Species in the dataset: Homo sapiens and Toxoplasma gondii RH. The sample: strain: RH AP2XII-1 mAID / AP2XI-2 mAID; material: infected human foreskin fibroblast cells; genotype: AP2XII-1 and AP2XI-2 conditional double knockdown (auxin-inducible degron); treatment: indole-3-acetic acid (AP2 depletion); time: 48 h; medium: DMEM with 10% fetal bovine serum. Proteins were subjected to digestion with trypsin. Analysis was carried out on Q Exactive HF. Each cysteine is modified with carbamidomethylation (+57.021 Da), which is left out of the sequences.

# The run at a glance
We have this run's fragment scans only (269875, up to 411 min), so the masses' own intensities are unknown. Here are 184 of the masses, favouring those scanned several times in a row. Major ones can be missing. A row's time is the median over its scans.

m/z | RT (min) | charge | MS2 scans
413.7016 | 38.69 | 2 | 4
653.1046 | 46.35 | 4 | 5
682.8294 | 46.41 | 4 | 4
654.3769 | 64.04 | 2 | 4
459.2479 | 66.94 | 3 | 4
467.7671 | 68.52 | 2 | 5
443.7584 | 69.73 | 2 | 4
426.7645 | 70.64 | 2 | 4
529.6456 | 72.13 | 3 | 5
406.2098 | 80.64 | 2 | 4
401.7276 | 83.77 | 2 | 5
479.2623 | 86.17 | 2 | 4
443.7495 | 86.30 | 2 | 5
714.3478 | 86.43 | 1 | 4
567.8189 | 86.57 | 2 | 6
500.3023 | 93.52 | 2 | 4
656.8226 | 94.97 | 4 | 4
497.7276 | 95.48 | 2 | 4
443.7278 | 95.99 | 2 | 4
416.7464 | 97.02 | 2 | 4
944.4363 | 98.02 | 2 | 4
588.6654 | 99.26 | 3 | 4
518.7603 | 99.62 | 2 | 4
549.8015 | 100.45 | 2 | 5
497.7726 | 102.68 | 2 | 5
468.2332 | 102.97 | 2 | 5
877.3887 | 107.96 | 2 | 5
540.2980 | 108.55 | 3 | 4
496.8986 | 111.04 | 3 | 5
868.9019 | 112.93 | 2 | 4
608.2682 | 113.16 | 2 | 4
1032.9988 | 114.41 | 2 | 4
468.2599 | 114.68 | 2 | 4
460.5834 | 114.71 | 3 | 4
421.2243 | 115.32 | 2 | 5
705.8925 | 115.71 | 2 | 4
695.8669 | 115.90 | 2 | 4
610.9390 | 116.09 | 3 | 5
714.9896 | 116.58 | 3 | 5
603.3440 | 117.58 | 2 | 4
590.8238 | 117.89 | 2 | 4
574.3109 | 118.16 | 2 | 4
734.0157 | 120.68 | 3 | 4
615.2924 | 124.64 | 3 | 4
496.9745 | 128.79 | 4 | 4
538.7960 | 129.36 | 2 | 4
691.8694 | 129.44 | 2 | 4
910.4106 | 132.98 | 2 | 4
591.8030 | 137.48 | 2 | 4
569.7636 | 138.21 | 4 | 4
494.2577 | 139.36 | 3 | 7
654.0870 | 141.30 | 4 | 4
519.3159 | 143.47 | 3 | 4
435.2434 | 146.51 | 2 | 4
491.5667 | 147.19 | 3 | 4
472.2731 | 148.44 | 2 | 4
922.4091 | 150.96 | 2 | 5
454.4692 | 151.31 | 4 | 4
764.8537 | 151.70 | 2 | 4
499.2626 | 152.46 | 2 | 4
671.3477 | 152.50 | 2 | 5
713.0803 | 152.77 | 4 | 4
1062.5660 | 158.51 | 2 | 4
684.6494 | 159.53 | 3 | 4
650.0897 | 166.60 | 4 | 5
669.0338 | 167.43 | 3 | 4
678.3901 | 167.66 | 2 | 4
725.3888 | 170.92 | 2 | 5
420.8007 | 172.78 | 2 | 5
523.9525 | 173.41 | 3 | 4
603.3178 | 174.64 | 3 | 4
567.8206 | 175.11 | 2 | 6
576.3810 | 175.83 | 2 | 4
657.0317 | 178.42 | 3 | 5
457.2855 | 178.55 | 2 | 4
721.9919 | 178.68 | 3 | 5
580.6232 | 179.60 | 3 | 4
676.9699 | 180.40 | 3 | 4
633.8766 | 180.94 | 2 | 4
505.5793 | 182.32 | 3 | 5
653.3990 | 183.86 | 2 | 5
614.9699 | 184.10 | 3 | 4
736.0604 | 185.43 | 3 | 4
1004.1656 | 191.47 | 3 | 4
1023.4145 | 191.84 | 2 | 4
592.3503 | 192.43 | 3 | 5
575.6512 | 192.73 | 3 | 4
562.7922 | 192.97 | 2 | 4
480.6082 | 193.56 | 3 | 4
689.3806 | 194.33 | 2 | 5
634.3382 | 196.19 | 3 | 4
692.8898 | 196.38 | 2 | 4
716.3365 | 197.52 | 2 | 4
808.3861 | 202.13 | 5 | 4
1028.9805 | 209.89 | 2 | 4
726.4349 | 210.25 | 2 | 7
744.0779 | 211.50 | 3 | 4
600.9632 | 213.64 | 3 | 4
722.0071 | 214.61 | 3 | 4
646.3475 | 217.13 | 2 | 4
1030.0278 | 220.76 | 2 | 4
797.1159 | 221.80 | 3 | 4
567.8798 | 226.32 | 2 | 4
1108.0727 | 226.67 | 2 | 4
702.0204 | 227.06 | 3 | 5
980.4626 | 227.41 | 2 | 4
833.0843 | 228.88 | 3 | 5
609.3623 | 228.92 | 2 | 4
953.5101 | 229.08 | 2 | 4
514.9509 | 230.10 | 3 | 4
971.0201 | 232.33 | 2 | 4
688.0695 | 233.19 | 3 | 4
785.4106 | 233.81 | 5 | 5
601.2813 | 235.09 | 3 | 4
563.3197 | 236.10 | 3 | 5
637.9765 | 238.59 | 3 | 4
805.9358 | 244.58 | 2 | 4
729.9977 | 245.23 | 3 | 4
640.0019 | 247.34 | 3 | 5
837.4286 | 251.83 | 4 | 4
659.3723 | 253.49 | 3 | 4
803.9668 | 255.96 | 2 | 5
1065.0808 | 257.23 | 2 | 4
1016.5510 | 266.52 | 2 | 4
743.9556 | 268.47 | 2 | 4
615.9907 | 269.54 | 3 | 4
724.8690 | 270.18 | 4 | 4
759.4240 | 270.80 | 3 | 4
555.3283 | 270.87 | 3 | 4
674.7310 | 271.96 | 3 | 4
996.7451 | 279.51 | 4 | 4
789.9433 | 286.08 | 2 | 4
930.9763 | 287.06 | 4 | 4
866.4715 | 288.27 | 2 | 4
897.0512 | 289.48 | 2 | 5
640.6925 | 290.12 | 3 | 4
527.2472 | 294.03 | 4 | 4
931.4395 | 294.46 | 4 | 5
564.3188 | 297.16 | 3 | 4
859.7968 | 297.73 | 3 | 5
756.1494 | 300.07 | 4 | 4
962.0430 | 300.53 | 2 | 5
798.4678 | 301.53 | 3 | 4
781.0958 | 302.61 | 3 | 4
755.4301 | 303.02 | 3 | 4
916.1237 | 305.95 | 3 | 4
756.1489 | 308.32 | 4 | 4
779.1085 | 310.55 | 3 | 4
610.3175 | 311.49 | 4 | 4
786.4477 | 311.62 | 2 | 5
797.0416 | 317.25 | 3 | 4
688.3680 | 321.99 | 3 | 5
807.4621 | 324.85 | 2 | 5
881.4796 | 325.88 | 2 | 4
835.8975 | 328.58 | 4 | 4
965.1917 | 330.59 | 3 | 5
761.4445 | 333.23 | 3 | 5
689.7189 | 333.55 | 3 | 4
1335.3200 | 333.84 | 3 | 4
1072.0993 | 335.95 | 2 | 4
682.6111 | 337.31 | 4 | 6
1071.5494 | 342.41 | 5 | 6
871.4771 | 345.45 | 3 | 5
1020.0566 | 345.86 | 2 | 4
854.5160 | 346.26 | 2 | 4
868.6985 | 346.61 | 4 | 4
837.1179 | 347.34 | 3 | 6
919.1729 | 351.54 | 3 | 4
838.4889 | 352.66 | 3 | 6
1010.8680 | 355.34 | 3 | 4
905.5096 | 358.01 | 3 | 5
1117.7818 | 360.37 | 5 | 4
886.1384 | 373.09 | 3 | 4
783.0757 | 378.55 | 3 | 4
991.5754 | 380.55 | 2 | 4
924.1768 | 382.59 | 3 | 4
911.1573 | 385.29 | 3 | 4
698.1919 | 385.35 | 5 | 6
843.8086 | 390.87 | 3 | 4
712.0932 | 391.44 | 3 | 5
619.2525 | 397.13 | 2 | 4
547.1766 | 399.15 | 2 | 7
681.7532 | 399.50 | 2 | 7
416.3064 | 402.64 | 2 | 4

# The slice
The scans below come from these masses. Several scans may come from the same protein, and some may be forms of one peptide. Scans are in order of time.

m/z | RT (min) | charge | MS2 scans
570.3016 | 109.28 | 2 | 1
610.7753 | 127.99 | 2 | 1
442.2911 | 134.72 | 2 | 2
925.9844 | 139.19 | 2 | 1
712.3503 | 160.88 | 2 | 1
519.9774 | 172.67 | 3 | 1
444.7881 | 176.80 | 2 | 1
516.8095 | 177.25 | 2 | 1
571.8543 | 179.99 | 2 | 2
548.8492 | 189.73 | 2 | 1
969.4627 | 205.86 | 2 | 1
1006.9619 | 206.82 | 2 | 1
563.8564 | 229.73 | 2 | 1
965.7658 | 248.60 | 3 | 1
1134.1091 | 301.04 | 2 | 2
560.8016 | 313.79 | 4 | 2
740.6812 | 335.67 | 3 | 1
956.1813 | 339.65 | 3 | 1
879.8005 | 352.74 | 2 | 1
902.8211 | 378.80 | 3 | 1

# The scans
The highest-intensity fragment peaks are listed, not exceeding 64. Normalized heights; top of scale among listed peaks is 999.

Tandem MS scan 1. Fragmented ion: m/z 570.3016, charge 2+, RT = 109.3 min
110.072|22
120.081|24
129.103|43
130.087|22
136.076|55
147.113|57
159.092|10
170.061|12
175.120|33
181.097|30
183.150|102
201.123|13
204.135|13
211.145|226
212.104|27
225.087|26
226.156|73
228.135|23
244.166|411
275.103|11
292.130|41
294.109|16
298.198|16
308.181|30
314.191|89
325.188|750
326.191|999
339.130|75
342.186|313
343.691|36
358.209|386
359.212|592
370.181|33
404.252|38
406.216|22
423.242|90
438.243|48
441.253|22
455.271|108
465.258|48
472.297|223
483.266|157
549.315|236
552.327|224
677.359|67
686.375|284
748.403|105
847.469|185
Peak identities: 147.113 -> y1 +K | 204.135 -> y2 +G | 404.252 -> y4 +LS | 677.359 -> y6 +SW | 748.403 -> y7 +A | 847.469 -> y8 +V | 292.130 -> b2 +YQ | 129.103 -> y1-18 | 130.087 -> y1-17 | 275.103 -> b2-17 | 136.076 -> Imm-Y | 159.092 -> Imm-W
Assignment: YQVASWLSGK selected as M+1 0.90
Protein: Putative transmembrane protein (BN1205_014290, A0A125YJ25, Toxoplasma gondii)

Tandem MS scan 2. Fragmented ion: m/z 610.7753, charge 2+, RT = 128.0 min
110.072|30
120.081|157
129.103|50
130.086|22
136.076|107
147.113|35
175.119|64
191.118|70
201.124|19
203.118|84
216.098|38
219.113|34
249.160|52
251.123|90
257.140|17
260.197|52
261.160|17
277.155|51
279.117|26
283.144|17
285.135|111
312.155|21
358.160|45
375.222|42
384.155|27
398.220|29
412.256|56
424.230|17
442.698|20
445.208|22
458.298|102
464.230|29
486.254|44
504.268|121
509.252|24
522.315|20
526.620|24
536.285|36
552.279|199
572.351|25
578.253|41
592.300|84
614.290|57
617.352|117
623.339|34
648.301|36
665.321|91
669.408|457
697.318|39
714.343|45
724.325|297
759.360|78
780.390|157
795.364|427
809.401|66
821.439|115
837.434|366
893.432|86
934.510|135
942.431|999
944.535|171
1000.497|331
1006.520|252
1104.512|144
Peak identities: 175.119 -> y1 +R | 552.279 -> y4 +TFE | 724.325 -> y6 +GD | 795.364 -> y7 +A | 942.431 -> y8 +F | 279.117 -> b2 +FM | 251.123 -> a2 | 120.081 -> Imm-F
Assignment: FMFAGDTFER 0.99
Protein: Putative transmembrane protein (BN1205_014290, A0A125YJ25, Toxoplasma gondii)
Likely also present: FAYGYIEDLK/2 at m/z 609.81, with 147.113 -> y1 | 219.113 -> b2 | 260.197 -> y2 | 375.222 -> y3 | 504.268 -> y4 | 617.352 -> y5 | 837.434 -> y7 | 1000.497 -> y8

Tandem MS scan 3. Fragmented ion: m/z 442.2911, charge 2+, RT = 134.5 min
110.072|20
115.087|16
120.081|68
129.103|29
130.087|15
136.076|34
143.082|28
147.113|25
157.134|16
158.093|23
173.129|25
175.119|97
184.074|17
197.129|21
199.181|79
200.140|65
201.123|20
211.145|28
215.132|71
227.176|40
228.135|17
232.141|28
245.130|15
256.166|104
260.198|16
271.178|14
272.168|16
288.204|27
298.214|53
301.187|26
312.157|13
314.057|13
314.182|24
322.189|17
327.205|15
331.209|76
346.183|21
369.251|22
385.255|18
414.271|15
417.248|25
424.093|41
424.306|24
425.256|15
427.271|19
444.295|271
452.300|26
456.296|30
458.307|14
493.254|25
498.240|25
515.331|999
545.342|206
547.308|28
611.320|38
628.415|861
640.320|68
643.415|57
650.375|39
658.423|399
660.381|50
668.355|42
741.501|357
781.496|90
Peak identities: 175.119 -> y1 +R | 232.141 -> y2 +G | 331.209 -> y3 +V | 444.295 -> y4 +L | 515.331 -> y5 +A | 628.415 -> y6 +L | 741.501 -> y7 +L | 143.082 -> b2 +AA | 256.166 -> b3 +L | 369.251 -> b4 +L | 158.093 -> y1-17 | 314.182 -> y3-17 | 427.271 -> y4-17 | 115.087 -> a2 | 199.181 -> int. LL-28 | 227.176 -> int. LL | 298.214 -> int. ALL
Assignment: AALLALVGR 0.99
Protein: Putative transmembrane protein (BN1205_014290, A0A125YJ25, Toxoplasma gondii)

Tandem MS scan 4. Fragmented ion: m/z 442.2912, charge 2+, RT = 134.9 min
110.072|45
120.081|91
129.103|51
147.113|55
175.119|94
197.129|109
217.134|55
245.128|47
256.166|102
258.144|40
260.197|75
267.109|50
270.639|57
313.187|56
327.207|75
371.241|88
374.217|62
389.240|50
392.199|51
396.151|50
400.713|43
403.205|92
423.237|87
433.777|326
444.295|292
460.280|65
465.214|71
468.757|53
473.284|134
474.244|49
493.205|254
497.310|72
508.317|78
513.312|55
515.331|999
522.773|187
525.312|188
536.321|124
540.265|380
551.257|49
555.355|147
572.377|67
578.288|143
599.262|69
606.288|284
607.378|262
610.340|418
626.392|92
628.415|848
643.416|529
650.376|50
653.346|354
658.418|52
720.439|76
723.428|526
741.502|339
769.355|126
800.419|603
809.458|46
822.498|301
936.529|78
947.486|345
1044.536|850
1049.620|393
The same precursor as scan 3 and at about the same time. Shared peaks include scan 3's b3, y1, y4, y5, y6 and y7.
Peak identities: 175.119 -> y1 +R | 444.295 -> y4 +LVG | 515.331 -> y5 +A | 628.415 -> y6 +L | 741.502 -> y7 +L | 256.166 -> b3 +AAL | 433.777 -> prec-17^2
Assignment: AALLALVGR 0.99
Protein: Putative transmembrane protein (BN1205_014290, A0A125YJ25, Toxoplasma gondii)

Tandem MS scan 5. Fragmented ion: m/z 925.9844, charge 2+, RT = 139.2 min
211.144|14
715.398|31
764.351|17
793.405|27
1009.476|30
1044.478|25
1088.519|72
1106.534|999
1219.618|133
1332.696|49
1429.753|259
Peak identities: 793.405 -> y7 | 1009.476 -> y9 +SE | 1106.534 -> y10 +P | 1219.618 -> y11 +L | 1332.696 -> y12 +L | 1429.753 -> y13 +P | 1088.519 -> y10-18 | 211.144 -> int. PL
Assignment: LGYSPLLPSETETSLSR selected as M+1 0.90
Protein: Putative transmembrane protein (BN1205_014290, A0A125YJ25, Toxoplasma gondii)

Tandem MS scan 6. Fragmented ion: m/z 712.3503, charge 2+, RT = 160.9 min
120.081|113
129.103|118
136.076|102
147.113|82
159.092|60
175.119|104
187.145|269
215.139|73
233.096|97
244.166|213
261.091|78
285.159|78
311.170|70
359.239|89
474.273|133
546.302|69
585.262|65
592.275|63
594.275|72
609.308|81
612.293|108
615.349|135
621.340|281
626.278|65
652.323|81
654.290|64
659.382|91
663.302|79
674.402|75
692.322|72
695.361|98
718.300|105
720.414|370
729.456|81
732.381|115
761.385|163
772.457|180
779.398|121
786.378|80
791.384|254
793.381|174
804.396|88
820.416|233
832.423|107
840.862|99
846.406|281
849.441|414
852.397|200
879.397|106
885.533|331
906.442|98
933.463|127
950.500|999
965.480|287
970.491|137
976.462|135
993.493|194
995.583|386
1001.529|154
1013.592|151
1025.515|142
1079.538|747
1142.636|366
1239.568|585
Peak identities: 175.119 -> y1 +R | 359.239 -> y3 +AL | 474.273 -> y4 +D | 621.340 -> y5 +F | 720.414 -> y6 +V | 849.441 -> y7 +E | 950.500 -> y8 +T | 1079.538 -> y9 +E | 1239.568 -> y10 +C | 832.423 -> y7-17 | 933.463 -> y8-17 | 120.081 -> Imm-F
Assignment: ALCETEVFDALR 0.99
Protein: Kelch motif domain-containing protein (BN1205_072700, B9QAT4, Toxoplasma gondii)

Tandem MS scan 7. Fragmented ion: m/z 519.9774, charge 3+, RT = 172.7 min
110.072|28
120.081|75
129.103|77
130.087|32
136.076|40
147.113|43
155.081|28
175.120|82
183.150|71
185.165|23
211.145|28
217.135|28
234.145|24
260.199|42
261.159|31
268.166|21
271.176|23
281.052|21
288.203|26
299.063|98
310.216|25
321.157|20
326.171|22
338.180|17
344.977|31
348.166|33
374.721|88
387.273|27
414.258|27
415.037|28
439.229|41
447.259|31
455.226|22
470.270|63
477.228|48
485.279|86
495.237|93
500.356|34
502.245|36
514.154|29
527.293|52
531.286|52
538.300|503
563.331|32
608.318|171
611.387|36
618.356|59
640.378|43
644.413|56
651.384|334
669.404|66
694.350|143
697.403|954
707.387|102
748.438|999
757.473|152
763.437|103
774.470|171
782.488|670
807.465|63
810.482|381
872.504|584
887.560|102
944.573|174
Peak identities: 175.120 -> y1 +R | 338.180 -> y2 +Y | 439.229 -> y3 +T | 538.300 -> y4 +V | 651.384 -> y5 +I | 748.438 -> y6 +P | 374.721 -> y6^2 | 470.270 -> b4 | 527.293 -> b5 +G | 640.378 -> b6 +L | 697.403 -> b7 +G | 810.482 -> b8 +L | 321.157 -> y2-17 | 669.404 -> a7 | 782.488 -> a8 | 183.150 -> int. LP-28 | 211.145 -> int. LP | 268.166 -> int. GLP | 136.076 -> Imm-Y
Assignment: VRVDGLGLPIVTYR 0.99
Protein: Putative transmembrane protein (BN1205_014290, A0A125YJ25, Toxoplasma gondii)

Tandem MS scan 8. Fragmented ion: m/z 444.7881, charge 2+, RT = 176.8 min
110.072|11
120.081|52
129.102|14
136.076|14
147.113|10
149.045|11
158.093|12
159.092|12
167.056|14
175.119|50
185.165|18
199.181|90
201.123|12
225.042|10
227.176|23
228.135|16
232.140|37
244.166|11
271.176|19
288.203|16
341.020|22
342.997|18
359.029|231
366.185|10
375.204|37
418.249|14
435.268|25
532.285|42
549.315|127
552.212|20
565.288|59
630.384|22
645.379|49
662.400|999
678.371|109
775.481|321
Peak identities: 175.119 -> y1 +R | 288.203 -> y2 +L | 435.268 -> y3 +F | 549.315 -> y4 +N | 662.400 -> y5 +L | 775.481 -> y6 +I | 227.176 -> b2 +II | 158.093 -> y1-17 | 271.176 -> y2-17 | 418.249 -> y3-17 | 532.285 -> y4-17 | 645.379 -> y5-17 | 199.181 -> a2 | 228.135 -> int. LN | 375.204 -> int. LNF | 120.081 -> Imm-F
Assignment: IILNFLR 0.90
Protein: Kelch motif domain-containing protein (BN1205_072700, B9QAT4, Toxoplasma gondii) (or a close relative)

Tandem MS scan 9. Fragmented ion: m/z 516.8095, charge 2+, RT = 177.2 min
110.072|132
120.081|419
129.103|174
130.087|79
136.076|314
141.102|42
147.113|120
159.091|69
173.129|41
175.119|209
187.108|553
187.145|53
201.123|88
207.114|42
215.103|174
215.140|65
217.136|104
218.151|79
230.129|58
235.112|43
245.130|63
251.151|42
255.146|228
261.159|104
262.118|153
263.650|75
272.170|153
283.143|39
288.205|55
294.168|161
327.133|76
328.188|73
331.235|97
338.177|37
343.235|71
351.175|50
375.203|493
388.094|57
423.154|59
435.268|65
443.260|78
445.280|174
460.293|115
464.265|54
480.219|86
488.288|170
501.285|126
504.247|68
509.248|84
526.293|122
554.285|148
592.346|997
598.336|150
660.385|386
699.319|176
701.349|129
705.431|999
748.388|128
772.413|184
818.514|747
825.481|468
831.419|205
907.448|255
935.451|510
Peak identities: 147.113 -> y1 +K | 218.151 -> y2 +A | 331.235 -> y3 +L | 445.280 -> y4 +N | 592.346 -> y5 +F | 705.431 -> y6 +L | 818.514 -> y7 +I | 215.103 -> b2 +DV | 328.188 -> b3 +I | 129.103 -> y1-18 | 130.087 -> y1-17 | 201.123 -> y2-17 | 187.108 -> a2 | 375.203 -> int. LFN | 488.288 -> int. ILFN | 120.081 -> Imm-F
Assignment: DVILFNLAK 0.99
Protein: Putative transmembrane protein (BN1205_014290, A0A125YJ25, Toxoplasma gondii)

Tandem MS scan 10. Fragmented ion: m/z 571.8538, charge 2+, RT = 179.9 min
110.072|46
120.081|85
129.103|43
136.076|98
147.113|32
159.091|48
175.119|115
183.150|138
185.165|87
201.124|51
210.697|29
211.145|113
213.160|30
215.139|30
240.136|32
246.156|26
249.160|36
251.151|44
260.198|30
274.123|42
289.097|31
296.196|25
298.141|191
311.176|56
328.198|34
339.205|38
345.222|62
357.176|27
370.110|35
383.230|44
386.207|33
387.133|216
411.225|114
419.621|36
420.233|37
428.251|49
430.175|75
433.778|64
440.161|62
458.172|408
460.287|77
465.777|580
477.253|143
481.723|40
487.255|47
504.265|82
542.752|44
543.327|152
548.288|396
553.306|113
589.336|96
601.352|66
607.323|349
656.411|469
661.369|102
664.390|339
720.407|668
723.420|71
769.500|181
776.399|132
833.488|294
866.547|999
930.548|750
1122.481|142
Peak identities: 175.119 -> y1 +R | 246.156 -> y2 +A | 460.287 -> y4 +LT | 607.323 -> y5 +M(+15.99) | 720.407 -> y6 +I | 833.488 -> y7 +L | 930.548 -> y8 +P | 465.777 -> y8^2 | 213.160 -> b2 +VL | 543.327 -> y5-64 | 656.411 -> y6-64 | 866.547 -> y8-64 | 433.778 -> y8-64^2 | 185.165 -> a2
Assignment: VLPLIM(+15.99)LTAR 0.99
Protein: Putative transmembrane protein (BN1205_014290, A0A125YJ25, Toxoplasma gondii)

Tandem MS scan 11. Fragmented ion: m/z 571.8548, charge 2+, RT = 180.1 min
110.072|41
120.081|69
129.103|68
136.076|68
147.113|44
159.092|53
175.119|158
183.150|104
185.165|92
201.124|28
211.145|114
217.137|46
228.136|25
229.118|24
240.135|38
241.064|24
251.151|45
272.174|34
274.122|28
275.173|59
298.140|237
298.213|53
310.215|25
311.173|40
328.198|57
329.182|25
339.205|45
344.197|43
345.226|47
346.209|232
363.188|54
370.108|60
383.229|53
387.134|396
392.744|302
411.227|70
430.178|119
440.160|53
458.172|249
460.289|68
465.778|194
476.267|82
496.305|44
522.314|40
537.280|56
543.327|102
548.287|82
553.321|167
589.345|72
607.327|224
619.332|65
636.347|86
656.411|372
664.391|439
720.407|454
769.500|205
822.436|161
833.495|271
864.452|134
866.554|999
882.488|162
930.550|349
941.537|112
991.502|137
Same precursor as scan 10 and at about the same time. Recurring here: scan 10's y1, y4, y5, y6, y7, y8 and y8^2.
Peak identities: 175.119 -> y1 +R | 460.289 -> y4 +LTA | 607.327 -> y5 +M(+15.99) | 720.407 -> y6 +I | 833.495 -> y7 +L | 930.550 -> y8 +P | 465.778 -> y8^2 | 522.314 -> y9^2 +L | 310.215 -> b3 +VLP | 543.327 -> y5-64 | 656.411 -> y6-64 | 769.500 -> y7-64 | 866.554 -> y8-64 | 185.165 -> a2
Assignment: VLPLIM(+15.99)LTAR 0.99
Protein: Putative transmembrane protein (BN1205_014290, A0A125YJ25, Toxoplasma gondii)

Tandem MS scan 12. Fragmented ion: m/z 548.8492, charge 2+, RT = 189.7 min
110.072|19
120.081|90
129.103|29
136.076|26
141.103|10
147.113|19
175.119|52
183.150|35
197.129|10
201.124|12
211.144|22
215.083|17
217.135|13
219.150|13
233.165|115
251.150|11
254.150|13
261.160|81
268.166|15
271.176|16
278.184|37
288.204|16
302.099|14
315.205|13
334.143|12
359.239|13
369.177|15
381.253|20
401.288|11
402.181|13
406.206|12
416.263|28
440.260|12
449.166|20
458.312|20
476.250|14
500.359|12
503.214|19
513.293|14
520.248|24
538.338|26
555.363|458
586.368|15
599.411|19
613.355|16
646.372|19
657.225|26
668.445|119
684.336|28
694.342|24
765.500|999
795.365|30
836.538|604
Peak identities: 175.119 -> y1 +R | 288.204 -> y2 +L | 359.239 -> y3 +A | 458.312 -> y4 +V | 555.363 -> y5 +P | 278.184 -> y5^2 | 668.445 -> y6 +L | 765.500 -> y7 +P | 836.538 -> y8 +A | 261.160 -> b2 +FL | 271.176 -> y2-17 | 538.338 -> y5-17 | 233.165 -> a2 | 183.150 -> int. PL-28 | 197.129 -> int. PV | 211.144 -> int. PL | 268.166 -> int. PVA | 381.253 -> int. LPVA | 120.081 -> Imm-F
Assignment: FLAPLPVALR 0.99
Protein: Putative transmembrane protein (BN1205_014290, A0A125YJ25, Toxoplasma gondii)

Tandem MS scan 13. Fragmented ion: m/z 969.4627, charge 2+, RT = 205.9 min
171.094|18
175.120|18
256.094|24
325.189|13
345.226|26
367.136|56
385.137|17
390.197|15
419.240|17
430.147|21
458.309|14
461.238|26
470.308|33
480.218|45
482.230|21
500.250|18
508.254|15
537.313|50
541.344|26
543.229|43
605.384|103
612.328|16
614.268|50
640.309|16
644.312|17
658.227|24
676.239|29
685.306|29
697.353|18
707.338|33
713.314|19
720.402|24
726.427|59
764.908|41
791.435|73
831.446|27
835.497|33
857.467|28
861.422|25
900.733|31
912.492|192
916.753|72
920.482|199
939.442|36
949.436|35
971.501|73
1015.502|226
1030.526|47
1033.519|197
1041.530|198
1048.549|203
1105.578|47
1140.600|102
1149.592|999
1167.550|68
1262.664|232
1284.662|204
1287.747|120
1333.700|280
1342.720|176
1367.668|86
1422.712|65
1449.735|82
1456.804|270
Peak identities: 175.120 -> y1 +R | 345.226 -> y3 +GI | 458.309 -> y4 +L | 605.384 -> y5 +F | 720.402 -> y6 +D | 791.435 -> y7 +A | 920.482 -> y8 +E | 1048.549 -> y9 +Q | 1149.592 -> y10 +T | 1262.664 -> y11 +I | 1333.700 -> y12 +A | 676.239 -> b7 | 1030.526 -> y9-18 | 256.094 -> b3-18 | 385.137 -> b4-18 | 658.227 -> b7-18
Assignment: DSAESDAITQEADFLGIR 0.99
Protein: Kelch motif domain-containing protein (BN1205_072700, B9QAT4, Toxoplasma gondii)

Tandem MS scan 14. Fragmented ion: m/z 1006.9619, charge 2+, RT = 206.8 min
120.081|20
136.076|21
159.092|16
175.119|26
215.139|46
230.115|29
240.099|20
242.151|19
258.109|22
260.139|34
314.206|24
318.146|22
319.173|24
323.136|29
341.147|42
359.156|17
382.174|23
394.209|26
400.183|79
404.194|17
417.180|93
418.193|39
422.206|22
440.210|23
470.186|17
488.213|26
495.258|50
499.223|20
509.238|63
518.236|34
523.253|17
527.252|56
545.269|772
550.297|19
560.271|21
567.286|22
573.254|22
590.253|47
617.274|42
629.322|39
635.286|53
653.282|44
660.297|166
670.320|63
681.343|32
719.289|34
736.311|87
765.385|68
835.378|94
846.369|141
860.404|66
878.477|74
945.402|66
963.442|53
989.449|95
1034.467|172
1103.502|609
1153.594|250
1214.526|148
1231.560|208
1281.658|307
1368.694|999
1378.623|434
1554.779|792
Peak identities: 175.119 -> y1 +R | 319.173 -> y3 +SG | 545.269 -> y5 +PE | 660.297 -> y6 +D | 846.369 -> y8 +AD | 1103.502 -> y11 +GSL | 1231.560 -> y12 +Q | 1378.623 -> y13 +F | 417.180 -> b3 +TWE | 488.213 -> b4 +A | 635.286 -> b5 +F | 527.252 -> y5-18 | 1214.526 -> y12-17 | 617.274 -> b5-18 | 260.139 -> a2 | 120.081 -> Imm-F | 159.092 -> Imm-W
Assignment: TWEAFFQGSLADDPESGR 0.90
Protein: Putative transmembrane protein (BN1205_014290, A0A125YJ25, Toxoplasma gondii)

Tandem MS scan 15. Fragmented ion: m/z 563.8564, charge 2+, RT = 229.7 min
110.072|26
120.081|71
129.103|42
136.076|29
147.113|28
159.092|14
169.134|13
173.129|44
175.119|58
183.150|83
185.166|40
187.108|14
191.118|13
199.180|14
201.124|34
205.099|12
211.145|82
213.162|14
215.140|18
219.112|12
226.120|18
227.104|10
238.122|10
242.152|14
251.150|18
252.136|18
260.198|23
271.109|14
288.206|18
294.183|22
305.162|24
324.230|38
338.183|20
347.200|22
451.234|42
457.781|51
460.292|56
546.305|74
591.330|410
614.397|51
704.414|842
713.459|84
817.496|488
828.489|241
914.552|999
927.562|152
Compared with scan 10, the neutral mass is about 15.99 Da lighter. Shared peaks include scan 10's b2, y1 and y4. Moved by the same mass, divided by the ion's charge: that scan's y5 to 591.330, y6 to 704.414, y7 to 817.496, y8 to 914.552, y8^2 to 457.781.
Peak identities: 175.119 -> y1 +R | 347.200 -> y3 +TA | 460.292 -> y4 +L | 591.330 -> y5 +M | 704.414 -> y6 +I | 817.496 -> y7 +L | 914.552 -> y8 +P | 457.781 -> y8^2 | 213.162 -> b2 +VL | 185.166 -> a2 | 183.150 -> int. LP-28 | 211.145 -> int. LP | 215.140 -> int. LT | 324.230 -> int. LPL
Assignment: VLPLIMLTAR 0.99
Protein: Putative transmembrane protein (BN1205_014290, A0A125YJ25, Toxoplasma gondii)

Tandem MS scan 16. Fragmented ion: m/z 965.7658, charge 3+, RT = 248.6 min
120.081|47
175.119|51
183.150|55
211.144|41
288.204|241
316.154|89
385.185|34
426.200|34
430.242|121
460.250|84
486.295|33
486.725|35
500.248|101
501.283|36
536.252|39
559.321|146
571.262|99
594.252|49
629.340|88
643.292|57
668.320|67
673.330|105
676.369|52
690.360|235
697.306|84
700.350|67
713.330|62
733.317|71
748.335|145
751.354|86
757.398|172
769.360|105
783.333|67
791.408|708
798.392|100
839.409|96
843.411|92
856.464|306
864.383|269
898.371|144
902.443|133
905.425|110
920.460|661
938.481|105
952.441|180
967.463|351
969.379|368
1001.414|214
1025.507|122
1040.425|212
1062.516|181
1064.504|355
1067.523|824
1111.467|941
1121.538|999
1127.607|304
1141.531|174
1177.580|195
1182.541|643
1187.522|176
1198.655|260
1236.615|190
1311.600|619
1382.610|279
Peak identities: 175.119 -> y1 +R | 288.204 -> y2 +L | 460.250 -> y4 +GD | 559.321 -> y5 +V | 690.360 -> y6 +M | 791.408 -> y7 +T | 920.460 -> y8 +E | 1067.523 -> y9 +F | 1182.541 -> y10 +D | 1311.600 -> y11 +E | 1382.610 -> y12 +A | 969.379 -> b10 | 1040.425 -> b11 +A | 1111.467 -> b12 +A | 673.330 -> y6-17 | 902.443 -> y8-18 | 748.335 -> b16-18^2 | 120.081 -> Imm-F
Assignment: AASGDTEEAHAAPFASAEDFETMVGDLR 0.99
Protein: Kelch motif domain-containing protein (BN1205_072700, B9QAT4, Toxoplasma gondii)

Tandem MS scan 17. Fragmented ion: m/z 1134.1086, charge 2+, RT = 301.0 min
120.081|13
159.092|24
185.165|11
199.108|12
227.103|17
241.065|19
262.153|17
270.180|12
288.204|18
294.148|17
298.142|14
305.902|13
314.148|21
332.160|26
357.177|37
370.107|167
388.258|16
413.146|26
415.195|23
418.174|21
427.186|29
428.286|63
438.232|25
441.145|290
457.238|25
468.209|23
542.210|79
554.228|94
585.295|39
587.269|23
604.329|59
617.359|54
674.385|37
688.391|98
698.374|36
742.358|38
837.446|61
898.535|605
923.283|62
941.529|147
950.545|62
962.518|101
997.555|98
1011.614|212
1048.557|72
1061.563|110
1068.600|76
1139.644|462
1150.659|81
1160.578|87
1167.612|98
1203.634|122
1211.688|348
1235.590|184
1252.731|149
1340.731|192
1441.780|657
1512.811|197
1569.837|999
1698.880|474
Peak identities: 262.153 -> y2 +SR | 617.359 -> y5 +LLE | 688.391 -> y6 +A | 898.535 -> y8 +PL | 1011.614 -> y9 +L | 1211.688 -> y11 +AE | 1340.731 -> y12 +E | 1441.780 -> y13 +T | 1512.811 -> y14 +A | 1569.837 -> y15 +G | 1698.880 -> y16 +E | 270.180 -> b3 +VLG | 698.374 -> b7 | 438.232 -> b5-18 | 185.165 -> a2 | 357.177 -> int. LGAD
Assignment: VLGADLEGATEAELPLALLESR 0.99
Protein: Putative transmembrane protein (BN1205_014290, A0A125YJ25, Toxoplasma gondii)

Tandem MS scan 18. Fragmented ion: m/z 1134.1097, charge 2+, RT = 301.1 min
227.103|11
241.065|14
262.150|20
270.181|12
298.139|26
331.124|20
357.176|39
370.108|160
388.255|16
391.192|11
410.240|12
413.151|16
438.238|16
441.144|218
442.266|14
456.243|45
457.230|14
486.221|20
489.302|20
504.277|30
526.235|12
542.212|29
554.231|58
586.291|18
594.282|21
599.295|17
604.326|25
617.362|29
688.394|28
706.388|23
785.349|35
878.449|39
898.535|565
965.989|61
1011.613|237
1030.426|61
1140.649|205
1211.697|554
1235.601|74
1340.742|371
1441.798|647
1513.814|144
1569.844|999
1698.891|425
The same precursor as scan 17 and at about the same time. Shared peaks include scan 17's y6, y8, y9, y11, y12, y13, y15 and y16.
Peak identities: 262.150 -> y2 +SR | 391.192 -> y3 +E | 504.277 -> y4 +L | 617.362 -> y5 +L | 688.394 -> y6 +A | 898.535 -> y8 +PL | 1011.613 -> y9 +L | 1140.649 -> y10 +E | 1211.697 -> y11 +A | 1340.742 -> y12 +E | 1441.798 -> y13 +T | 1569.844 -> y15 +GA | 1698.891 -> y16 +E | 270.181 -> b3 +VLG | 456.243 -> b5 +AD | 438.238 -> b5-18 | 357.176 -> int. LGAD
Assignment: VLGADLEGATEAELPLALLESR 0.99
Protein: Putative transmembrane protein (BN1205_014290, A0A125YJ25, Toxoplasma gondii)

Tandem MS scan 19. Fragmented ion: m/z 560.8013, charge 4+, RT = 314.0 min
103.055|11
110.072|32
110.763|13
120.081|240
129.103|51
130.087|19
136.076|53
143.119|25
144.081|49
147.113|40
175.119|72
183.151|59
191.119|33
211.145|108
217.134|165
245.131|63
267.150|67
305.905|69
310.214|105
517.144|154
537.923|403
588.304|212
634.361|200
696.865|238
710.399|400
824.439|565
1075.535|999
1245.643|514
Peak identities: 175.119 -> y1 +R | 710.399 -> y6 | 824.439 -> y7 +N | 1075.535 -> y10 +GGH | 1245.643 -> y12 +AV | 696.865 -> y13^2 +F | 267.150 -> a2 | 183.151 -> int. PL-28 | 211.145 -> int. PL | 217.134 -> int. FP-28 | 245.131 -> int. FP | 310.214 -> int. PLV | 110.072 -> Imm-H | 120.081 -> Imm-F
Assignment: FFPFPLVFAVGGHNGVEHLR 0.90
Protein: Kelch motif domain-containing protein (BN1205_072700, B9QAT4, Toxoplasma gondii)

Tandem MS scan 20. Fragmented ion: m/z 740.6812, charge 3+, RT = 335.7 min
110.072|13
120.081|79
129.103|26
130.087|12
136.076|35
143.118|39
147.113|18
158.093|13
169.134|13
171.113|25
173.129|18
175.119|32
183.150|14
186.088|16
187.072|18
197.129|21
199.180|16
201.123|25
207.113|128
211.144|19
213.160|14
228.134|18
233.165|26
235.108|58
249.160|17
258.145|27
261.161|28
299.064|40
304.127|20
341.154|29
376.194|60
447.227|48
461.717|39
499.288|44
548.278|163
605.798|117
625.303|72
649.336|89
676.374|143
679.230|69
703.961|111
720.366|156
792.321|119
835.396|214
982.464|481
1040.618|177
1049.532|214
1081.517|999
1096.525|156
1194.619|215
Peak identities: 175.119 -> y1 +R | 376.194 -> y4 +GGS | 447.227 -> y5 +A | 548.278 -> y6 +T | 649.336 -> y7 +T | 720.366 -> y8 +A | 835.396 -> y9 +D | 982.464 -> y10 +F | 1081.517 -> y11 +V | 1194.619 -> y12 +I | 235.108 -> b2 +SF | 158.093 -> y1-17 | 207.113 -> a2 | 173.129 -> int. LS-28 | 186.088 -> int. AGG | 187.072 -> int. DA | 201.123 -> int. LS | 213.160 -> int. IV | 233.165 -> int. FL-28 | 261.161 -> int. FL | 110.072 -> Imm-H | 120.081 -> Imm-F
Assignment: SFLSCFM(+15.99)HIVFDATTAGGSR 0.99
Protein: Putative transmembrane protein (BN1205_014290, A0A125YJ25, Toxoplasma gondii)

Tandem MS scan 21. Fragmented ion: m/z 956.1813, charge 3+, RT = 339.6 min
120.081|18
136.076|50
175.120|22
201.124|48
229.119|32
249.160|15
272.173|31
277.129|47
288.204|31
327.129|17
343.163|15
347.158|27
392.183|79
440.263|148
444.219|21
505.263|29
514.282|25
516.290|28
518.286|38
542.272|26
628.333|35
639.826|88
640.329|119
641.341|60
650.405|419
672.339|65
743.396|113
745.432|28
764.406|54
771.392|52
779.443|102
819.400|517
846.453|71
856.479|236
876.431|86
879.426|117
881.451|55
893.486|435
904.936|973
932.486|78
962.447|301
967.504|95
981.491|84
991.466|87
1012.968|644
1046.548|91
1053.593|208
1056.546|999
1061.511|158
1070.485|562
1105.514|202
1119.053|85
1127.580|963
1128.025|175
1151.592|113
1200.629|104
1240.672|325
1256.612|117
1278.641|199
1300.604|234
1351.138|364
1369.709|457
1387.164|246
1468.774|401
Peak identities: 175.120 -> y1 +R | 272.173 -> y2 +P | 440.263 -> y4 +PA | 650.405 -> y6 +PL | 779.443 -> y7 +E | 893.486 -> y8 +N | 1056.546 -> y9 +Y | 1127.580 -> y10 +A | 1240.672 -> y11 +I | 1369.709 -> y12 +E | 1468.774 -> y13 +V | 743.396 -> b7 | 856.479 -> b8 +L | 641.341 -> b12-18^2 | 201.124 -> int. TV | 229.119 -> int. VE | 343.163 -> int. VQD | 136.076 -> Imm-Y
Assignment: TKAELEALVQDTVVEIAYNEPLPAPR 0.99
Protein: Putative transmembrane protein (BN1205_014290, A0A125YJ25, Toxoplasma gondii)

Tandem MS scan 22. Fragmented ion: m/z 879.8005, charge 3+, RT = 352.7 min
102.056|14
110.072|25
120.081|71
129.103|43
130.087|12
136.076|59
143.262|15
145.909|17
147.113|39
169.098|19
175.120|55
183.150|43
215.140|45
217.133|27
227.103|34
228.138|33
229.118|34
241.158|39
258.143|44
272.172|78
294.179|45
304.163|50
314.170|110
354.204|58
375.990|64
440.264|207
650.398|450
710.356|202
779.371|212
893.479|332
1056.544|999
Compared with scan 21, the neutral mass is about 229.14 Da lighter. Shared peaks include scan 21's y1, y2, y4, y6, y8 and y9.
Peak identities: 175.120 -> y1 +R | 272.172 -> y2 +P | 440.264 -> y4 +PA | 650.398 -> y6 +PL | 893.479 -> y8 +NE | 1056.544 -> y9 +Y | 314.170 -> b3 +AEL | 169.098 -> int. PA | 227.103 -> int. EP | 229.118 -> int. VE | 102.056 -> Imm-E | 136.076 -> Imm-Y
Assignment: AELEALVQDTVVEIAYNEPLPAPR 0.90
Protein: Putative transmembrane protein (BN1205_014290, A0A125YJ25, Toxoplasma gondii)

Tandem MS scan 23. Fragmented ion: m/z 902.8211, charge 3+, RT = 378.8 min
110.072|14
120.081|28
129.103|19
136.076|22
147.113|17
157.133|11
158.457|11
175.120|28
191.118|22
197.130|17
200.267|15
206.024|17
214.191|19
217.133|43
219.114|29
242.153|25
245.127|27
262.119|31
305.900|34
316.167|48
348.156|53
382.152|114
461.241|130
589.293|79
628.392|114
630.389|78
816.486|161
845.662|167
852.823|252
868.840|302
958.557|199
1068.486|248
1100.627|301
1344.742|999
Peak identities: 147.113 -> y1 +K | 630.389 -> y5 | 816.486 -> y7 +SV | 958.557 -> y9 +AA | 1100.627 -> y11 +AA | 1344.742 -> y13 +PF | 219.114 -> b2 +AF | 348.156 -> b3 +E | 461.241 -> b4 +L | 129.103 -> y1-18 | 191.118 -> a2 | 217.133 -> int. PF-28 | 242.153 -> int. QI | 245.127 -> int. PF | 316.167 -> int. APF | 120.081 -> Imm-F
Assignment: AFELIASSSSNALAPFAAAASVLEQIK 0.90
Protein: Putative transmembrane protein (BN1205_014290, A0A125YJ25, Toxoplasma gondii)

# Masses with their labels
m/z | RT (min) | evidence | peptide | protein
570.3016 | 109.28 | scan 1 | YQVASWLSGK selected as M+1 | Putative transmembrane protein (A0A125YJ25)
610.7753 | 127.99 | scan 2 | FMFAGDTFER | Putative transmembrane protein (A0A125YJ25)
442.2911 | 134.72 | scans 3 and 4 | AALLALVGR | Putative transmembrane protein (A0A125YJ25)
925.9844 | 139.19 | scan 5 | LGYSPLLPSETETSLSR selected as M+1 | Putative transmembrane protein (A0A125YJ25)
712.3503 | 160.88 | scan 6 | ALCETEVFDALR | Kelch motif domain-containing protein (B9QAT4)
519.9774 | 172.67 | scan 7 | VRVDGLGLPIVTYR | Putative transmembrane protein (A0A125YJ25)
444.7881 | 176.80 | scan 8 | IILNFLR | Kelch motif domain-containing protein (B9QAT4) (or a close relative)
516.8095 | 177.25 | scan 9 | DVILFNLAK | Putative transmembrane protein (A0A125YJ25)
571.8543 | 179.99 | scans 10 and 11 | VLPLIM(+15.99)LTAR | Putative transmembrane protein (A0A125YJ25)
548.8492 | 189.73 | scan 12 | FLAPLPVALR | Putative transmembrane protein (A0A125YJ25)
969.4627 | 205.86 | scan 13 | DSAESDAITQEADFLGIR | Kelch motif domain-containing protein (B9QAT4)
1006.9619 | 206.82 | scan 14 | TWEAFFQGSLADDPESGR | Putative transmembrane protein (A0A125YJ25)
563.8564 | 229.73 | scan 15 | VLPLIMLTAR | Putative transmembrane protein (A0A125YJ25)
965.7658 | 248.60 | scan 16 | AASGDTEEAHAAPFASAEDFETMVGDLR | Kelch motif domain-containing protein (B9QAT4)
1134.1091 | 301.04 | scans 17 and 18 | VLGADLEGATEAELPLALLESR | Putative transmembrane protein (A0A125YJ25)
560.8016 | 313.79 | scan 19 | FFPFPLVFAVGGHNGVEHLR | Kelch motif domain-containing protein (B9QAT4)
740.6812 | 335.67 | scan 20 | SFLSCFM(+15.99)HIVFDATTAGGSR | Putative transmembrane protein (A0A125YJ25)
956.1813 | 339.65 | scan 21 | TKAELEALVQDTVVEIAYNEPLPAPR | Putative transmembrane protein (A0A125YJ25)
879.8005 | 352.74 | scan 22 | AELEALVQDTVVEIAYNEPLPAPR | Putative transmembrane protein (A0A125YJ25)
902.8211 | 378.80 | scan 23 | AFELIASSSSNALAPFAAAASVLEQIK | Putative transmembrane protein (A0A125YJ25)

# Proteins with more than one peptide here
- Scans 1, 2, 3, 4, 5, 7, 9, 10, 11, 12, 14, 15, 17, 18, 20, 21, 22 and 23: 14 peptides of Putative transmembrane protein (BN1205_014290, A0A125YJ25, Toxoplasma gondii). These scans cover residues 283-317, 418-427, 500-518, 654-702, 732-757, 1015-1024, 1115-1124, 1139-1158, 1180-1188 and 1324-1337 of its 1771 residues.
- Scans 6, 8, 13, 16 and 19: 5 peptides of Kelch motif domain-containing protein (BN1205_072700, B9QAT4, Toxoplasma gondii). These scans cover residues 288-315, 497-503, 513-550 and 596-607 of its 818 residues. 1 of the peptides could also come from a close relative.